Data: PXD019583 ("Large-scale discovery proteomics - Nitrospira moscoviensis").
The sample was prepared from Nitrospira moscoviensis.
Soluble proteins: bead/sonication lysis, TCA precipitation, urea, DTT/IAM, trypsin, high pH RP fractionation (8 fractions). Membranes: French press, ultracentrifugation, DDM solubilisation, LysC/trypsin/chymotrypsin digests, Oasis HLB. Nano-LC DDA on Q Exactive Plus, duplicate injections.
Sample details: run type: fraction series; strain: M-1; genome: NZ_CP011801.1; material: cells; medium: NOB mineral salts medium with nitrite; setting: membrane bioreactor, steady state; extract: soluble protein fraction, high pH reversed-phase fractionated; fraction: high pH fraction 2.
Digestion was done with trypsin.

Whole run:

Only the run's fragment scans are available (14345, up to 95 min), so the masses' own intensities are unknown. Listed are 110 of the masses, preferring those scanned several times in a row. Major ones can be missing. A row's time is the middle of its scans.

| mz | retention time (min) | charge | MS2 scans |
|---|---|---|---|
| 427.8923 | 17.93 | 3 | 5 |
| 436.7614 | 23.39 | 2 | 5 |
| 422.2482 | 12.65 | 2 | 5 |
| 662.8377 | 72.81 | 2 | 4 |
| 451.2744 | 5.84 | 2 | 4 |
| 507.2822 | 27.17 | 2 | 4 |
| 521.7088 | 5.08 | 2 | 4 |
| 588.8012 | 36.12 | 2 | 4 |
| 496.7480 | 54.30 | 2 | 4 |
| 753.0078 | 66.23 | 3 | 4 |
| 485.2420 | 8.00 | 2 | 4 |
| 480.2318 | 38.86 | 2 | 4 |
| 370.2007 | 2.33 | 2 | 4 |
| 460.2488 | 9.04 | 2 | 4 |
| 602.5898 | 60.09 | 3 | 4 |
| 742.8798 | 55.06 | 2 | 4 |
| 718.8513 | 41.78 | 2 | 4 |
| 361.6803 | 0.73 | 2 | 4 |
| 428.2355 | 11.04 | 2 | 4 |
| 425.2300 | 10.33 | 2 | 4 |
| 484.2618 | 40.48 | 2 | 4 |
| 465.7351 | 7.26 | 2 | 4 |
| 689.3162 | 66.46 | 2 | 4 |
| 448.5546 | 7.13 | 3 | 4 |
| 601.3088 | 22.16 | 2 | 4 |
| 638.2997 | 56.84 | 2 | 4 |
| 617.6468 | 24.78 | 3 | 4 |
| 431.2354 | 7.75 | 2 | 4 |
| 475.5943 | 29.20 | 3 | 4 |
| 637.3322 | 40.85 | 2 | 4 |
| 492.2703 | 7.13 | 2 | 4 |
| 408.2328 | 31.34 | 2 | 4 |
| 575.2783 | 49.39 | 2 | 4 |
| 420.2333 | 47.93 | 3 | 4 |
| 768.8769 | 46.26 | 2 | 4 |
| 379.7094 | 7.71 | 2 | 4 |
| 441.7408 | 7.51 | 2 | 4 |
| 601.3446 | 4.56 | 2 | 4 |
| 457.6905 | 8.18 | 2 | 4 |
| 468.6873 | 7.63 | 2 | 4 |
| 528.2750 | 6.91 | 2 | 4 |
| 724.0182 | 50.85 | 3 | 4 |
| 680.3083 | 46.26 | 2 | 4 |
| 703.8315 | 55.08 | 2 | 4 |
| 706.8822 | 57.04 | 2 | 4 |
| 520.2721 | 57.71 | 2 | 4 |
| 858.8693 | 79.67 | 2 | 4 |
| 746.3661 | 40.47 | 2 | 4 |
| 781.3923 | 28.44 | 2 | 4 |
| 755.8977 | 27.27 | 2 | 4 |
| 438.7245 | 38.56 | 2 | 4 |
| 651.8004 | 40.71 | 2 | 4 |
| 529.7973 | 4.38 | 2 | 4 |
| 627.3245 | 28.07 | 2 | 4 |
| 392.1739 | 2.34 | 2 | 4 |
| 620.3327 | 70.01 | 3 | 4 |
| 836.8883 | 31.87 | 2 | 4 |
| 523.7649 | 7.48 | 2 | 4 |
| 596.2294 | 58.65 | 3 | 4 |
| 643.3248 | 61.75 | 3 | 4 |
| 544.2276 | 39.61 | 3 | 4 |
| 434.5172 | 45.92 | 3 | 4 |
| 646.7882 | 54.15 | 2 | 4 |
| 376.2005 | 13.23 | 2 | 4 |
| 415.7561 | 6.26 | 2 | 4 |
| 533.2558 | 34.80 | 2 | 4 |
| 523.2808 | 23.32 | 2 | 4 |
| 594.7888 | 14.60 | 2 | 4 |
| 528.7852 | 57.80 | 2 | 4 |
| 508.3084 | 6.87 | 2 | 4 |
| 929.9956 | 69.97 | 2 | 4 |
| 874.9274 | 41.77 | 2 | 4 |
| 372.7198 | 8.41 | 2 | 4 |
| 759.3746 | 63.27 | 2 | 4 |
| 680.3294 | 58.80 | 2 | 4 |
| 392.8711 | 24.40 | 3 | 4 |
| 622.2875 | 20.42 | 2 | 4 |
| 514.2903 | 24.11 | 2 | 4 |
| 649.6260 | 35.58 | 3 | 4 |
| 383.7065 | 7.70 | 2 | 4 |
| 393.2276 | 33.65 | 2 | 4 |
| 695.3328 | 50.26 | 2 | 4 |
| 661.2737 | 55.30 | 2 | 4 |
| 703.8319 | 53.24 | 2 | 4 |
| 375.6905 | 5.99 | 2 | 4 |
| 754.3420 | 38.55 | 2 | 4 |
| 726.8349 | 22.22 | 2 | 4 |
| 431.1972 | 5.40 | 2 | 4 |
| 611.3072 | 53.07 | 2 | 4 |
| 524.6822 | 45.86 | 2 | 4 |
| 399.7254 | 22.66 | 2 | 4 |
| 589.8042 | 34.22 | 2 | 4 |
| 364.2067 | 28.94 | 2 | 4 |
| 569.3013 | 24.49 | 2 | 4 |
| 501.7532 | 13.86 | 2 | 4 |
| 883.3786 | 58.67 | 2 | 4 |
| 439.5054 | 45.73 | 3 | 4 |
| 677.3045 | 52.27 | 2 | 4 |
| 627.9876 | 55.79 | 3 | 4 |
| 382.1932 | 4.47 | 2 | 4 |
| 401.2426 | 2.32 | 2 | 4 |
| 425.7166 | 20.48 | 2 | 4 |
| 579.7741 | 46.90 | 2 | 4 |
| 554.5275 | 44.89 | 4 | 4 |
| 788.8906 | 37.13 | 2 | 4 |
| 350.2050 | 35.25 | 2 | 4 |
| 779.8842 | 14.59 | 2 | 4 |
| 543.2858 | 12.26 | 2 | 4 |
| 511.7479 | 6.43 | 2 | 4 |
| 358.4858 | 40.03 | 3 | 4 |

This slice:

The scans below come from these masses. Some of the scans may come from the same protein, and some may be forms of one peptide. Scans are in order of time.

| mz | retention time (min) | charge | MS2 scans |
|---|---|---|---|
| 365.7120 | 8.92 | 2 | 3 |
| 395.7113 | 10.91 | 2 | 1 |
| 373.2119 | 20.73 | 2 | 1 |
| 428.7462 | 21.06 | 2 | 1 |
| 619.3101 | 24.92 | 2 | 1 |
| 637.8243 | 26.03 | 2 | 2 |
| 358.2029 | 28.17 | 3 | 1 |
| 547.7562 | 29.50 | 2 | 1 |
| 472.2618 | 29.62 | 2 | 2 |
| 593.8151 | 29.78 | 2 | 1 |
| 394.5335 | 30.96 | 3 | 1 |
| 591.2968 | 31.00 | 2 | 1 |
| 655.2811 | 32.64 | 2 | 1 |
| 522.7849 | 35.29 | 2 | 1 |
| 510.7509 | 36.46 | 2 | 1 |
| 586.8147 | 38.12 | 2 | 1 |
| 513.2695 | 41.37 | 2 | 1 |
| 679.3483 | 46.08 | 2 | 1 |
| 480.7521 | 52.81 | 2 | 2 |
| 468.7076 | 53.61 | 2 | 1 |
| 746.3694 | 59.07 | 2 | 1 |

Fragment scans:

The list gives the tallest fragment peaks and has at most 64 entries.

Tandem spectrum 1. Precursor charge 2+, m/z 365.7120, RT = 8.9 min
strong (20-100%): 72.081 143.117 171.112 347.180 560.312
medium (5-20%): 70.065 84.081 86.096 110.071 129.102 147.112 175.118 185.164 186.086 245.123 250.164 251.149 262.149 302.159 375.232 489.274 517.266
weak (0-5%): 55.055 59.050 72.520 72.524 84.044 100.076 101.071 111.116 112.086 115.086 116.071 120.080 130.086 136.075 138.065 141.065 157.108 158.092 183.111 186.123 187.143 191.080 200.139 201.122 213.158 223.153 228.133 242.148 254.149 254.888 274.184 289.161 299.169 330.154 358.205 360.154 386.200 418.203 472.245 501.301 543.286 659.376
Possible identities:
- AVANISR | 0.99
Source protein: Enolase (eno, A0A0K2GFS9)
What each peak is:
a2	143.117
Imm-V	72.081
y5	560.312
b2	171.112
Imm-L/I	86.096
y1	175.118
y4	489.274
AN internal	186.086
y2	262.149
y3	375.232
y2-17	245.123
y1-17	158.092
y4-17	472.245
ANI internal	299.169
Imm-R-17	112.086
NI-28 internal	200.139
y5-17	543.286
y3-17	358.205
IS internal	201.122
IS-18 internal	183.111
b3	242.148
ANIS internal	386.200
NI internal	228.133
y1-18	157.108
y6	659.376

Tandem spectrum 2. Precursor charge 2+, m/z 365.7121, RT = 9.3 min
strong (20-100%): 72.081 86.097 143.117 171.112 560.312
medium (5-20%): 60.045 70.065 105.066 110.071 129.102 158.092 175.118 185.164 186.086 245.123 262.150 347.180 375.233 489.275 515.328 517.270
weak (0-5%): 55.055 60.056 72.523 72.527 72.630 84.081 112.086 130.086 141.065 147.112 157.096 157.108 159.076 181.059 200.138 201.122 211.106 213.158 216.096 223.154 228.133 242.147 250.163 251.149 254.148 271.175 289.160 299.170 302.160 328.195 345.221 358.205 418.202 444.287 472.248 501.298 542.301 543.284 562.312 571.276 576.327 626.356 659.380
Same precursor as scan 1 and at about the same time. Shared peaks include that scan's b2, b3, y1, y2, y3, y4, y5 and y6.
Possible identities:
- AVANISR | 0.99
Source protein: Enolase (eno, A0A0K2GFS9)
What each peak is:
a2	143.117
Imm-V	72.081
y5	560.312
b2	171.112
Imm-L/I	86.097
y1	175.118
AN internal	186.086
y4	489.275
y2	262.150
Imm-S	60.045
y2-17	245.123
y3	375.233
y1-17	158.092
y4-17	472.248
ANI internal	299.170
NI-28 internal	200.138
y3-17	358.205
y5-17	543.284
Imm-R-17	112.086
IS internal	201.122
NI internal	228.133
y5-18	542.301
b3	242.147
y1-18	157.108
y6	659.380

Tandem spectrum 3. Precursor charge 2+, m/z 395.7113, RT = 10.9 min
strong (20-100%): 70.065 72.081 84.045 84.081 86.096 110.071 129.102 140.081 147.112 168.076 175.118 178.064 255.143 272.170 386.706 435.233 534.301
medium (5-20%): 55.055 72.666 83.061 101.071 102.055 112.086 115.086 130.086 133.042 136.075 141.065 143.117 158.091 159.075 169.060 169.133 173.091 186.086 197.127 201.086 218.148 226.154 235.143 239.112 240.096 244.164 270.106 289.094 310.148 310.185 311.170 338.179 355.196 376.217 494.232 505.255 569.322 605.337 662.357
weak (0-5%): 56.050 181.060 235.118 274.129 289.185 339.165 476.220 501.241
Possible identities:
- QGAVYPR | 0.99
Source protein: Uncharacterized protein (NITMOv2_4428, A0A0K2GIL4)
What each peak is:
Imm-V	72.081
Imm-P	70.065
y3	435.233
y2	272.170
precursor-18(2+)	386.706
y1	175.118
Imm-Q-17	84.045
b2-18	168.076
y4	534.301
y2-17	255.143
a1	101.071
Imm-Y	136.075
b3-18	239.112
y5	605.337
b4-18	338.179
b2-17	169.060
a2	158.091
y6	662.357
b3-17	240.096
b2	186.086
Imm-R-17	112.086
b4-17	339.165
b5-18	501.241
Probably co-isolated: ATHPSLAESAAK (3+), giving y1 147.112, b2 173.091, y2 218.148, y3 289.185, b3 310.148, y4 376.217, b5 494.232, y5 505.255

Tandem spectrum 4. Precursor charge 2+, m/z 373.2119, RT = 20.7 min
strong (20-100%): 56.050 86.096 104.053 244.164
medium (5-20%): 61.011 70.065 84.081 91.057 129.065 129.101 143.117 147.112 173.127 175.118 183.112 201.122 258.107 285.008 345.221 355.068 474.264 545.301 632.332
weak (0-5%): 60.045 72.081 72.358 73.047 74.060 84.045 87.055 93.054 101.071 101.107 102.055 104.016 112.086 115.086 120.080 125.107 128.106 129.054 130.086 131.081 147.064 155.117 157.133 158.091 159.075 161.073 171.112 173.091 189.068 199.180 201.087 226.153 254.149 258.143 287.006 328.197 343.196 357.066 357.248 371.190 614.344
Possible identities:
- LSAEGLR | 0.99
Source protein: Chromosome partition protein Smc (smc, A0A0K2G869)
What each peak is:
Imm-L/I	86.096
a3	244.164
y6	632.332
a2	173.127
y3	345.221
y5	545.301
y1	175.118
AEG internal	258.107
GL-28 internal	143.117
b2	201.122
y4	474.264
b2-18	183.112
y1-17	158.091
y3-17	328.197
GL internal	171.112
SA internal	159.075
AE internal	201.087
b3-18	254.149
Imm-E	102.055
SA-28 internal	131.081
AE-28 internal	173.091
AEGL internal	371.190
Imm-R-17	112.086
Imm-E-18	84.045
Imm-S	60.045

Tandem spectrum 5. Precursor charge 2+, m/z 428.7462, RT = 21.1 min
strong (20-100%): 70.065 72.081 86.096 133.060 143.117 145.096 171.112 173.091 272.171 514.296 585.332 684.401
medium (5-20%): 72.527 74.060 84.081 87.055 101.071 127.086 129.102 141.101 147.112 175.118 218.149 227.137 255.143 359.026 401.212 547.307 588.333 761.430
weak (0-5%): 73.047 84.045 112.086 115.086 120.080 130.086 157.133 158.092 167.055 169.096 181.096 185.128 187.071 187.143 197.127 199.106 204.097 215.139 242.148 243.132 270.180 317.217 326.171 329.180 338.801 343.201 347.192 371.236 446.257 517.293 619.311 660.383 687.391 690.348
Possible identities:
- TAVALEPR | 0.99
Source protein: Gamma-butyrobetaine hydroxylase-like N-terminal domain-containing protein (NITMOv2_3423, A0A0K2GFS4)
What each peak is:
Imm-V	72.081
a2	145.096
b2	173.091
Imm-P	70.065
y2	272.171
y6	684.401
Imm-L/I	86.096
y4	514.296
y2-17	255.143
a1	74.060
y1	175.118
y3	401.212
AVA internal	242.148
AL internal	185.128
Imm-E-18	84.045
y1-17	158.092
AL-28 internal	157.133
LE-28 internal	215.139
LE internal	243.132
Imm-R-17	112.086
Probably co-isolated: AVVAGIEAK (2+), giving y1 147.112, b2 171.112, y2 218.149, b3 270.180, y3 347.192, y5 517.293, y6 588.333

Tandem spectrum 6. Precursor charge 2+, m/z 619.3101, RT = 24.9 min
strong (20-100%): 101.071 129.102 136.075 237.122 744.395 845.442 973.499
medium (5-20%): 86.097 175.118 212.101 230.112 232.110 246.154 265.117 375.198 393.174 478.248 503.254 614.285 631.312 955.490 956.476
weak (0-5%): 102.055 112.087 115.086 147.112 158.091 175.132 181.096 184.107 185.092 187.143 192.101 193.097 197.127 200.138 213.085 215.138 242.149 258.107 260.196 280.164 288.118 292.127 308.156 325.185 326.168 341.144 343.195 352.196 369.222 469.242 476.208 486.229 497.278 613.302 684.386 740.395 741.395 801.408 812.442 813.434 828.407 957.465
Possible identities:
- TYQTLQQEAR | 0.99
Source protein: Chromosome partition protein Smc (smc, A0A0K2G869)
What each peak is:
a2	237.122
Imm-Q	101.071
y7	845.442
y8	973.499
y6	744.395
Imm-Y	136.075
y5	631.312
y1	175.118
y2	246.154
Imm-L/I	86.097
y4	503.254
y8-17	956.476
y8-18(2+)	478.248
b2	265.117
QT-18 internal	212.101
QT internal	230.112
y8-18	955.490
y5-17	614.285
y3	375.198
b3	393.174
b4-18	476.208
YQ internal	292.127
QTL internal	343.195
y5-18	613.302
TL-28 internal	187.143
QE internal	258.107
Imm-E	102.055
y1-17	158.091
y4-17	486.229
QTL-18 internal	325.185
Imm-R-17	112.087
LQ internal	242.149
TL internal	215.138
TL-18 internal	197.127

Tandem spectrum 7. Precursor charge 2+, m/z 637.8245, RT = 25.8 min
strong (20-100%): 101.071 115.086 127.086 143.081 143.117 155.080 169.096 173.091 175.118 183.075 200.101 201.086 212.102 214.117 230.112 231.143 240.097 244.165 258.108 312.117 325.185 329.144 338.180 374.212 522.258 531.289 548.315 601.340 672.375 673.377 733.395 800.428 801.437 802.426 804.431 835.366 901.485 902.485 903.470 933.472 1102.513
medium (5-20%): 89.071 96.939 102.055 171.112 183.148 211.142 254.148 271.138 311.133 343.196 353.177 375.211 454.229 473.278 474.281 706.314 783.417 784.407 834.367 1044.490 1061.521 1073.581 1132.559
Possible identities:
- AAAQEAGQPLYR | 0.99
Source protein: Enolase (eno, A0A0K2GFS9)
What each peak is:
y1	175.118
y7	804.431
b2	143.081
y8	933.472
y4	548.315
y6	733.395
a2	115.086
Imm-Q	101.071
AQE internal	329.144
y9-18(2+)	522.258
b3	214.117
y4-17	531.289
y2	338.180
y9	1061.521
Imm-E	102.055
AQE-18 internal	311.133
y10	1132.559
AAQ internal	271.138
Probably co-isolated: EAGLTQAQVAQR (2+), giving b2 201.086, b3 258.108, y3 374.212, y4 473.278, y5 601.340, y6 672.375, y7 800.428, y8 901.485

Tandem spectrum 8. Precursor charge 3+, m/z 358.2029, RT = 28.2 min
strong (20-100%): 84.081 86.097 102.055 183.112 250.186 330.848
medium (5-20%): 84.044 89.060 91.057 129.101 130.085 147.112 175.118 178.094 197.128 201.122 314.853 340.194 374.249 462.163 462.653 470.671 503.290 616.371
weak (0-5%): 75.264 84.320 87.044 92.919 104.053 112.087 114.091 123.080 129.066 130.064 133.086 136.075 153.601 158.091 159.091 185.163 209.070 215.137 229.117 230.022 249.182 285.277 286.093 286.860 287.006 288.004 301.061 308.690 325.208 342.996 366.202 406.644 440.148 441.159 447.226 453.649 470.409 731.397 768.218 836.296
Possible identities:
- EVLDLEAKR | 0.99
Source protein: Chromosome partition protein Smc (smc, A0A0K2G869)
What each peak is:
Imm-L/I	86.097
Imm-K-17	84.081
a1	102.055
a2	201.122
y1	175.118
Imm-E-18	84.044
y4	503.290
y3	374.249
y5	616.371
y5(2+)	308.690
y6(2+)	366.202
y6	731.397
y1-17	158.091
Imm-R-17	112.087
b2	229.117

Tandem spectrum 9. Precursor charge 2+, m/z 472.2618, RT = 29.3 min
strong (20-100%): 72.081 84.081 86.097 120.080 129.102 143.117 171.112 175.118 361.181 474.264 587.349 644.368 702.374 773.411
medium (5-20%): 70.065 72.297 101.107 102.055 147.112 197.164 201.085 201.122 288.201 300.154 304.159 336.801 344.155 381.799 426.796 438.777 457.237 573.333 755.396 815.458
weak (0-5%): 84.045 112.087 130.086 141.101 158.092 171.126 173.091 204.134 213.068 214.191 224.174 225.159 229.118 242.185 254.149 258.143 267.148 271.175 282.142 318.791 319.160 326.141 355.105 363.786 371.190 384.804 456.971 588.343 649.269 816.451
Possible identities:
- AVEAVLGER | 0.99
Source protein: Chromosome partition protein Smc (smc, A0A0K2G869)
What each peak is:
a2	143.117
Imm-V	72.081
b2	171.112
Imm-L/I	86.097
y7	773.411
y4	474.264
y1	175.118
y3	361.181
y6	644.368
b3	300.154
y5	573.333
y2	304.159
Imm-E	102.055
EA internal	201.085
y3-17	344.155
VE-28 internal	201.122
y7-18	755.396
y4-17	457.237
b4	371.190
Imm-R-17	112.087
y1-17	158.092
VE internal	229.118
EA-28 internal	173.091
b3-18	282.142
Imm-E-18	84.045

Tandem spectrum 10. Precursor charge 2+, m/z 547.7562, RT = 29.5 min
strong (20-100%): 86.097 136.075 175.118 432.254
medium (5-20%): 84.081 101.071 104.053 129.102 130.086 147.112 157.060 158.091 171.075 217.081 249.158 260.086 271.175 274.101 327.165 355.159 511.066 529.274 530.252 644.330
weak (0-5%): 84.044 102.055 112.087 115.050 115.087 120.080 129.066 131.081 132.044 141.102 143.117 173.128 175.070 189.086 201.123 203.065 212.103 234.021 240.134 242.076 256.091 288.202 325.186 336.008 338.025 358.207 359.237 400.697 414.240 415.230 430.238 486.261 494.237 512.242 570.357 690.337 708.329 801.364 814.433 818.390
Possible identities:
- TDGLDVTAM(ox)R | 0.95
Source protein: Alanine--tRNA ligase (alaS, A0A0K2GD80)
What each peak is:
y1	175.118
Imm-L/I	86.097
b3	274.101
b2	217.081
Imm-M	104.053
y6-64	644.330
y1-17	158.091
Imm-R-17	112.087
y4	494.237
y8-64	814.433
a2	189.086
y4-64	430.238
y6	708.329
b3-18	256.091

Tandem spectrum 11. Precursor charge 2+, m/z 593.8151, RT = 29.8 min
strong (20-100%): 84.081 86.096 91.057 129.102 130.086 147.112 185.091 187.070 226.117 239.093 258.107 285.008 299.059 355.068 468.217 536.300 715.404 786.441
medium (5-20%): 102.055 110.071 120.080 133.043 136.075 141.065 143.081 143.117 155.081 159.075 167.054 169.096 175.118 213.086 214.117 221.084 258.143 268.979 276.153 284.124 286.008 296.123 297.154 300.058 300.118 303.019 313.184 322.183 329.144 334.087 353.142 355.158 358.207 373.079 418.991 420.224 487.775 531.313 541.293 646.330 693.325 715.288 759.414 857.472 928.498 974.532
Possible identities:
- DPSKLDAALEK | 0.99
Source protein: Alanine--tRNA ligase (alaS, A0A0K2GD80)
What each peak is:
y1-18	129.102
y1	147.112
Imm-L/I	86.096
DAA internal	258.107
Imm-K-17	84.081
y10(2+)	536.300
a2	185.091
y1-17	130.086
y7	759.414
y2-18	258.143
b2	213.086
y6	646.330
Imm-E	102.055
PSK internal	313.184
y9	974.532
y9(2+)	487.775
y2	276.153
y5	531.313
b3	300.118
b5	541.293

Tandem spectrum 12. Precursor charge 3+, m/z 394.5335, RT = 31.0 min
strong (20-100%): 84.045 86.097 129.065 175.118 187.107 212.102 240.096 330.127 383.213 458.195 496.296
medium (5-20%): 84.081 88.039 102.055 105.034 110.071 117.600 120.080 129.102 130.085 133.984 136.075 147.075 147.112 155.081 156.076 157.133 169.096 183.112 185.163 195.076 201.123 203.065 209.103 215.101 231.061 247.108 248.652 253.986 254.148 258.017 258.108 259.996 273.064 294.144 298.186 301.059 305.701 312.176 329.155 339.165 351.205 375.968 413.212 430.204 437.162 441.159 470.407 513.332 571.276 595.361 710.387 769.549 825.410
Possible identities:
- EQVDDVLAHR | 0.99
Source protein: Alanine racemase (alr, A0A0K2GBC5)
What each peak is:
Imm-L/I	86.097
Imm-E-18	84.045
y3	383.213
y4	496.296
y1	175.118
VDD internal	330.127
b2-18	240.096
VD-28 internal	187.107
a1	102.055
y6	710.387
DD internal	231.061
y4(2+)	248.652
y2	312.176
Imm-H	110.071
y7	825.410
y7(2+)	413.212
VD internal	215.101
y5	595.361
AH internal	209.103
b2	258.108
y5(2+)	298.186
b3-18	339.165
Imm-D	88.039
DD-28 internal	203.065

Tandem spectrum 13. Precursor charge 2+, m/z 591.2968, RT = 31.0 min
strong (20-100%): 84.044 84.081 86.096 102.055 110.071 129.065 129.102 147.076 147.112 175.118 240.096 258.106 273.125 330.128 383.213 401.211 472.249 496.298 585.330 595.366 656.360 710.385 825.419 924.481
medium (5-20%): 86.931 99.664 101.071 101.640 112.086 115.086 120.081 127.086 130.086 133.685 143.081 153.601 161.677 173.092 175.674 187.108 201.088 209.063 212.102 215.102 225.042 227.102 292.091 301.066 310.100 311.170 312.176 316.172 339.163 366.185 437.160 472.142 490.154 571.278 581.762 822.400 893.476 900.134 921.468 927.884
The same neutral mass as scan 12, in a different charge state and at about the same time. Recurring here: that scan's b2, y1, y2, y3, y4, y5, y6 and y7.
Possible identities:
- EQVDDVLAHR | 0.99
Source protein: Alanine racemase (alr, A0A0K2GBC5)
What each peak is:
Imm-L/I	86.096
y1	175.118
b2-18	240.096
y7	825.419
y4	496.298
y3	383.213
a1	102.055
Imm-E-18	84.044
y8	924.481
b2	258.106
y5	595.366
y6	710.385
Imm-H	110.071
VDD internal	330.128
y2	312.176
Imm-R-17	112.086
b3-18	339.163
Imm-Q	101.071
y3-17	366.185
VD internal	215.102
VD-28 internal	187.108

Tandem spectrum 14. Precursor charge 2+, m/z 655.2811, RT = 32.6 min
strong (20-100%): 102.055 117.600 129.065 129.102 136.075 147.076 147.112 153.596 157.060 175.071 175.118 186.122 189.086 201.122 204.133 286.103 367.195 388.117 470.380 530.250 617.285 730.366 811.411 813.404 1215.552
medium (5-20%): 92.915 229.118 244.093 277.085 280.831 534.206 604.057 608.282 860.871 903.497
Possible identities:
- SSEEM(ox)ISYYGK | 0.99
Source protein: Enolase (eno, A0A0K2GFS9)
What each peak is:
y2	204.133
Imm-E	102.055
y3	367.195
y1-18	129.102
a2	147.076
IS internal	201.122
b2-18	157.060
Imm-Y	136.075
b2	175.071
y6	730.366
y5	617.285
b3-18	286.103
y1	147.112
y4	530.250
y2-18	186.122
y7-64	813.404
EM(ox) internal	277.085

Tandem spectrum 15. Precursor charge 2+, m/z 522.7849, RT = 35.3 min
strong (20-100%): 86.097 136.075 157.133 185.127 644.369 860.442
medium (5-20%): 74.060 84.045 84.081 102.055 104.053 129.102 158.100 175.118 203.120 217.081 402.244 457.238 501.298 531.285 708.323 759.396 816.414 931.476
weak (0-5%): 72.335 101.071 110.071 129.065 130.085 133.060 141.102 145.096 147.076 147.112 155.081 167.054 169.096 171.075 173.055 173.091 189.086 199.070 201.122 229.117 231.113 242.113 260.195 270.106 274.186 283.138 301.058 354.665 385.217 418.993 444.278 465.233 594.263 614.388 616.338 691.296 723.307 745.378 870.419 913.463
Possible identities:
- LATDLEQVR | 0.99
Source protein: Chromosome partition protein Smc (smc, A0A0K2G869)
What each peak is:
Imm-L/I	86.097
a2	157.133
b2	185.127
y7	860.442
y5	644.369
y1	175.118
y4	531.285
y6	759.396
y3	402.244
y8	931.476
Imm-E	102.055
Imm-T	74.060
Imm-E-18	84.045
TD internal	217.081
y8-18(2+)	457.238
DL-28 internal	201.122
y8-18	913.463
TD-28 internal	189.086
y2	274.186
TD-18 internal	199.070
AT internal	173.091
AT-28 internal	145.096
AT-18 internal	155.081
DL internal	229.117
Imm-Q	101.071
y3-17	385.217

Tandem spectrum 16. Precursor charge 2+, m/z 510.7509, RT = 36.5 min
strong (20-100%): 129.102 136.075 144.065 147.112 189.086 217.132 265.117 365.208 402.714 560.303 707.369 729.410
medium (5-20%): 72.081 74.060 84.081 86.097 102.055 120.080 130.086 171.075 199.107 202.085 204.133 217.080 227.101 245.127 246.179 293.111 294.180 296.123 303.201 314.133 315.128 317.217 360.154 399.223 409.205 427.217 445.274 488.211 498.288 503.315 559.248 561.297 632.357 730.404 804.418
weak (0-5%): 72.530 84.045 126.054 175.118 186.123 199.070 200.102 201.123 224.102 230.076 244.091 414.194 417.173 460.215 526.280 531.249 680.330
Possible identities:
- DTPFDGAAVK | 0.99
Source protein: Transcriptional regulatory protein ZraR (zraR, A0A0K2GBJ1)
What each peak is:
a2	189.086
y1	147.112
y8(2+)	402.714
y7	707.369
y6	560.303
y1-18	129.102
Imm-V	72.081
y1-17	130.086
y5	445.274
Imm-K-17	84.081
b2	217.080
y8	804.418
PFDGAA internal	559.248
b3	314.133
DGAA internal	315.128
PFD internal	360.154
Imm-F	120.080
y2	246.179
Imm-T	74.060
y3	317.217
b3-18	296.123
PFDGA internal	488.211
DGA internal	244.091
PFDG internal	417.173
b2-18	199.070
GAA internal	200.102
Probably co-isolated: YEPESLVGK (2+), giving y2 204.133, b2 293.111, y3 303.201, y5 503.315, y6 632.357, y7 729.410

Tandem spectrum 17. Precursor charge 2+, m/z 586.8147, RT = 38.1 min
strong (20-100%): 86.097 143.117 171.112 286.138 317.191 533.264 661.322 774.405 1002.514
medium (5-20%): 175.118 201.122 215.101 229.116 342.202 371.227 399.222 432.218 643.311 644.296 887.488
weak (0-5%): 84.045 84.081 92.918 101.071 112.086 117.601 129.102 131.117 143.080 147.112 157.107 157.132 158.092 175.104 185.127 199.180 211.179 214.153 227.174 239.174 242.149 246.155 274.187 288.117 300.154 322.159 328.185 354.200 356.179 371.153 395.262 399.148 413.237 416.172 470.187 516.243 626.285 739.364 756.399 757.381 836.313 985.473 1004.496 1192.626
Possible identities:
- AVDLIQTDAAR | 0.99
Source protein: Chromosome partition protein Smc (smc, A0A0K2G869)
What each peak is:
b3	286.138
a2	143.117
y6	661.322
b2	171.112
y7	774.405
y9	1002.514
Imm-L/I	86.097
y3	317.191
y5	533.264
y1	175.118
a4	371.227
DL-28 internal	201.122
b4	399.222
DL internal	229.116
y8	887.488
y6-17	644.296
y6-18	643.311
y4	432.218
DLI internal	342.202
VD internal	215.101
VDL internal	328.185
LI-28 internal	199.180
IQ internal	242.149
y1-17	158.092
y2	246.155
Imm-Q	101.071
Imm-Q-17	84.045
y7-18	756.399
Imm-R-17	112.086
LI internal	227.174
y7-17	757.381
AA internal	143.080
y1-18	157.107
QTDA internal	416.172
TDA internal	288.117
y5-17	516.243
IQ-28 internal	214.153
y6-18(2+)	322.159

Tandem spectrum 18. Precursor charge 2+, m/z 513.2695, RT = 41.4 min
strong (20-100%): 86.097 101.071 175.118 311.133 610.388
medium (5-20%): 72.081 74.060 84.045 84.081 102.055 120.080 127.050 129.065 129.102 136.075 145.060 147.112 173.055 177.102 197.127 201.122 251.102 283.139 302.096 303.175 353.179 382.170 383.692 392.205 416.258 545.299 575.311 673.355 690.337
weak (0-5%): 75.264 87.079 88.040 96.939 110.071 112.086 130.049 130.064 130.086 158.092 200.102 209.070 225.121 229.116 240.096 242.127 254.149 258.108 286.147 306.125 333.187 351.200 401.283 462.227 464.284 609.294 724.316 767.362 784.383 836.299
Possible identities:
- (pyro)-QIQQEIQR | 0.99
Source protein: Uncharacterized protein (NITMOv2_1981, A0A0K2GBS0)
What each peak is:
Imm-L/I	86.097
Imm-Q	101.071
y1	175.118
a2	197.127
a1	84.045
Imm-E	102.055
y4	545.299
y5	673.355
y2	303.175
y3	416.258
b3	353.179
y6-18(2+)	392.205
y2-17	286.147
b2	225.121
y6-17	784.383
y1-17	158.092
Imm-R-17	112.086
Probably co-isolated: M(ox)WDIETGR (2+), giving y3 333.187, y4 462.227, y5 575.311, y6 690.337

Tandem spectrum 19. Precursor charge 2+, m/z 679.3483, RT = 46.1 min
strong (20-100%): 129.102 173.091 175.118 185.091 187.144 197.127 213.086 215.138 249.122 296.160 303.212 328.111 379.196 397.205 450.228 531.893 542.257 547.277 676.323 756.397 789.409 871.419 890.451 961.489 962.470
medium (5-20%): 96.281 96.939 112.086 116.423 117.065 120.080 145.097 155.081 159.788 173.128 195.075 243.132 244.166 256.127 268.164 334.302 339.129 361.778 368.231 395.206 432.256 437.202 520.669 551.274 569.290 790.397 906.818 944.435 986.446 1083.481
Possible identities:
- (pyro)-QALTATLEDEKR | 0.99
Source protein: Chromosome partition protein Smc (smc, A0A0K2G869)
What each peak is:
b4-18	379.196
y7	890.451
y1	175.118
y8	961.489
b4	397.205
y6	789.409
y5	676.323
y2	303.212
LT internal	215.138
LT-28 internal	187.144
TA internal	173.091
b5-18	450.228
y4	547.277
LT-18 internal	197.127
b3	296.160
y3	432.256
b6-18	551.274
b6	569.290
a3	268.164
LE internal	243.132
y6(2+)	395.206
TA-28 internal	145.097
Imm-R-17	112.086
a2	155.081

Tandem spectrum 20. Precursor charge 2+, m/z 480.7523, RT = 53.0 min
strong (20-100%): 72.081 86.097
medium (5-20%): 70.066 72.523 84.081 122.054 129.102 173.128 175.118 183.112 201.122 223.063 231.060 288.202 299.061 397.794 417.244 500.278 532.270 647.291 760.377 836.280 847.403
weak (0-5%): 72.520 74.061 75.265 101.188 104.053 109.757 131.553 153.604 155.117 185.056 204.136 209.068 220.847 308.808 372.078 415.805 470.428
Possible identities:
- LSLDDIER | 0.99
Source protein: Transcriptional regulatory protein ZraR (zraR, A0A0K2GBJ1)
What each peak is:
Imm-L/I	86.097
a2	173.128
b2	201.122
y7	847.403
y5	647.291
y3	417.244
y1	175.118
y4	532.270
y6	760.377
DD internal	231.060
b2-18	183.112

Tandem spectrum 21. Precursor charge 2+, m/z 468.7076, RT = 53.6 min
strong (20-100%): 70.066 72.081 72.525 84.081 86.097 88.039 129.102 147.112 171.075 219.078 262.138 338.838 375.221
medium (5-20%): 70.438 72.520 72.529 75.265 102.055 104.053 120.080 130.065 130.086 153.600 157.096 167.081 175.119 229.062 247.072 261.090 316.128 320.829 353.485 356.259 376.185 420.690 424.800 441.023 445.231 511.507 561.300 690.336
Possible identities:
- DMEWLDK | 0.99
Source protein: Gamma-butyrobetaine hydroxylase-like N-terminal domain-containing protein (NITMOv2_3423, A0A0K2GFS4)
What each peak is:
a2	219.078
Imm-L/I	86.097
y2	262.138
y1	147.112
Imm-K-17	84.081
y1-18	129.102
y3	375.221
a1	88.039
b2	247.072
y1-17	130.086
y4	561.300
Imm-E	102.055
y5	690.336
Imm-M	104.053
b2-18	229.062
EW internal	316.128
ME internal	261.090

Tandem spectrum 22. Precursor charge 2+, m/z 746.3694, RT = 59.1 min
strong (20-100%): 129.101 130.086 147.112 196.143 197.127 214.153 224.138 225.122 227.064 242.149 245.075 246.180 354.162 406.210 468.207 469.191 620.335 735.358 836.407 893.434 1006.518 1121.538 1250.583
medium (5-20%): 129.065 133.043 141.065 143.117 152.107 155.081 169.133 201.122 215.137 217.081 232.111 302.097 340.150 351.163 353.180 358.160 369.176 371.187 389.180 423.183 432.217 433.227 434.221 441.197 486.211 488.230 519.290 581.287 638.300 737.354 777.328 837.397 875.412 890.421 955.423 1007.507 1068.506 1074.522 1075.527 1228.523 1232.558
Possible identities: none found

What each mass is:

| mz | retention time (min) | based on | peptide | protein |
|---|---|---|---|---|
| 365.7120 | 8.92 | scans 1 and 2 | AVANISR | eno |
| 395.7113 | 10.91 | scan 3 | QGAVYPR | Uncharacterized protein (A0A0K2GIL4) |
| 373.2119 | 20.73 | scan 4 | LSAEGLR | smc |
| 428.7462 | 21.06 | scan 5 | TAVALEPR | Gamma-butyrobetaine hydroxylase-like N-terminal domain-containing protein (A0A0K2GFS4) |
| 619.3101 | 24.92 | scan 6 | TYQTLQQEAR | smc |
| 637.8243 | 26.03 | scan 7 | AAAQEAGQPLYR | eno |
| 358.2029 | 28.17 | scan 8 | EVLDLEAKR | smc |
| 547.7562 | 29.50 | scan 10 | TDGLDVTAM(ox)R | alaS |
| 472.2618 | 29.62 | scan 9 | AVEAVLGER | smc |
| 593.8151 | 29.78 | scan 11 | DPSKLDAALEK | alaS |
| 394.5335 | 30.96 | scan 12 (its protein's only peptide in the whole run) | EQVDDVLAHR | alr (rests on one peptide) |
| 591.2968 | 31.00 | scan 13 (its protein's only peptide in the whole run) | EQVDDVLAHR | alr (rests on one peptide) |
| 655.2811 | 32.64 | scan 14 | SSEEM(ox)ISYYGK | eno |
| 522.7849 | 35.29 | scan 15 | LATDLEQVR | smc |
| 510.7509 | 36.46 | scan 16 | DTPFDGAAVK | zraR |
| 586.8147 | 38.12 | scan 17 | AVDLIQTDAAR | smc |
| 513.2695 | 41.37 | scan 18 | (pyro)-QIQQEIQR | Uncharacterized protein (A0A0K2GBS0) |
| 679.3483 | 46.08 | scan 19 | (pyro)-QALTATLEDEKR | smc |
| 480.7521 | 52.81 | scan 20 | LSLDDIER | zraR |
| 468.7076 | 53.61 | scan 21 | DMEWLDK | Gamma-butyrobetaine hydroxylase-like N-terminal domain-containing protein (A0A0K2GFS4) |
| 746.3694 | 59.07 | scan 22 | not assigned | - |

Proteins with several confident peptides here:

- Scans 1, 2, 7 and 14: 3 peptides of Enolase (eno, A0A0K2GFS9). These scans cover residues 67-73, 121-132 and 265-275 of its 428 residues.
- Scans 4, 6, 8, 9, 15, 17 and 19: 7 peptides of Chromosome partition protein Smc (smc, A0A0K2G869). These scans cover residues 225-234, 276-284, 551-559, 617-627, 695-715 and 834-840 of its 1228 residues.
- Scans 5 and 21: 2 peptides of Gamma-butyrobetaine hydroxylase-like N-terminal domain-containing protein (NITMOv2_3423, A0A0K2GFS4). These scans cover residues 2-16 of its 118 residues.
- Scans 10 and 11: 2 peptides of Alanine--tRNA ligase (alaS, A0A0K2GD80). These scans cover residues 777-786 and 856-866 of its 877 residues.
- Scans 16 and 20: 2 peptides of Transcriptional regulatory protein ZraR (zraR, A0A0K2GBJ1). These scans cover residues 102-111 and 401-408 of its 445 residues.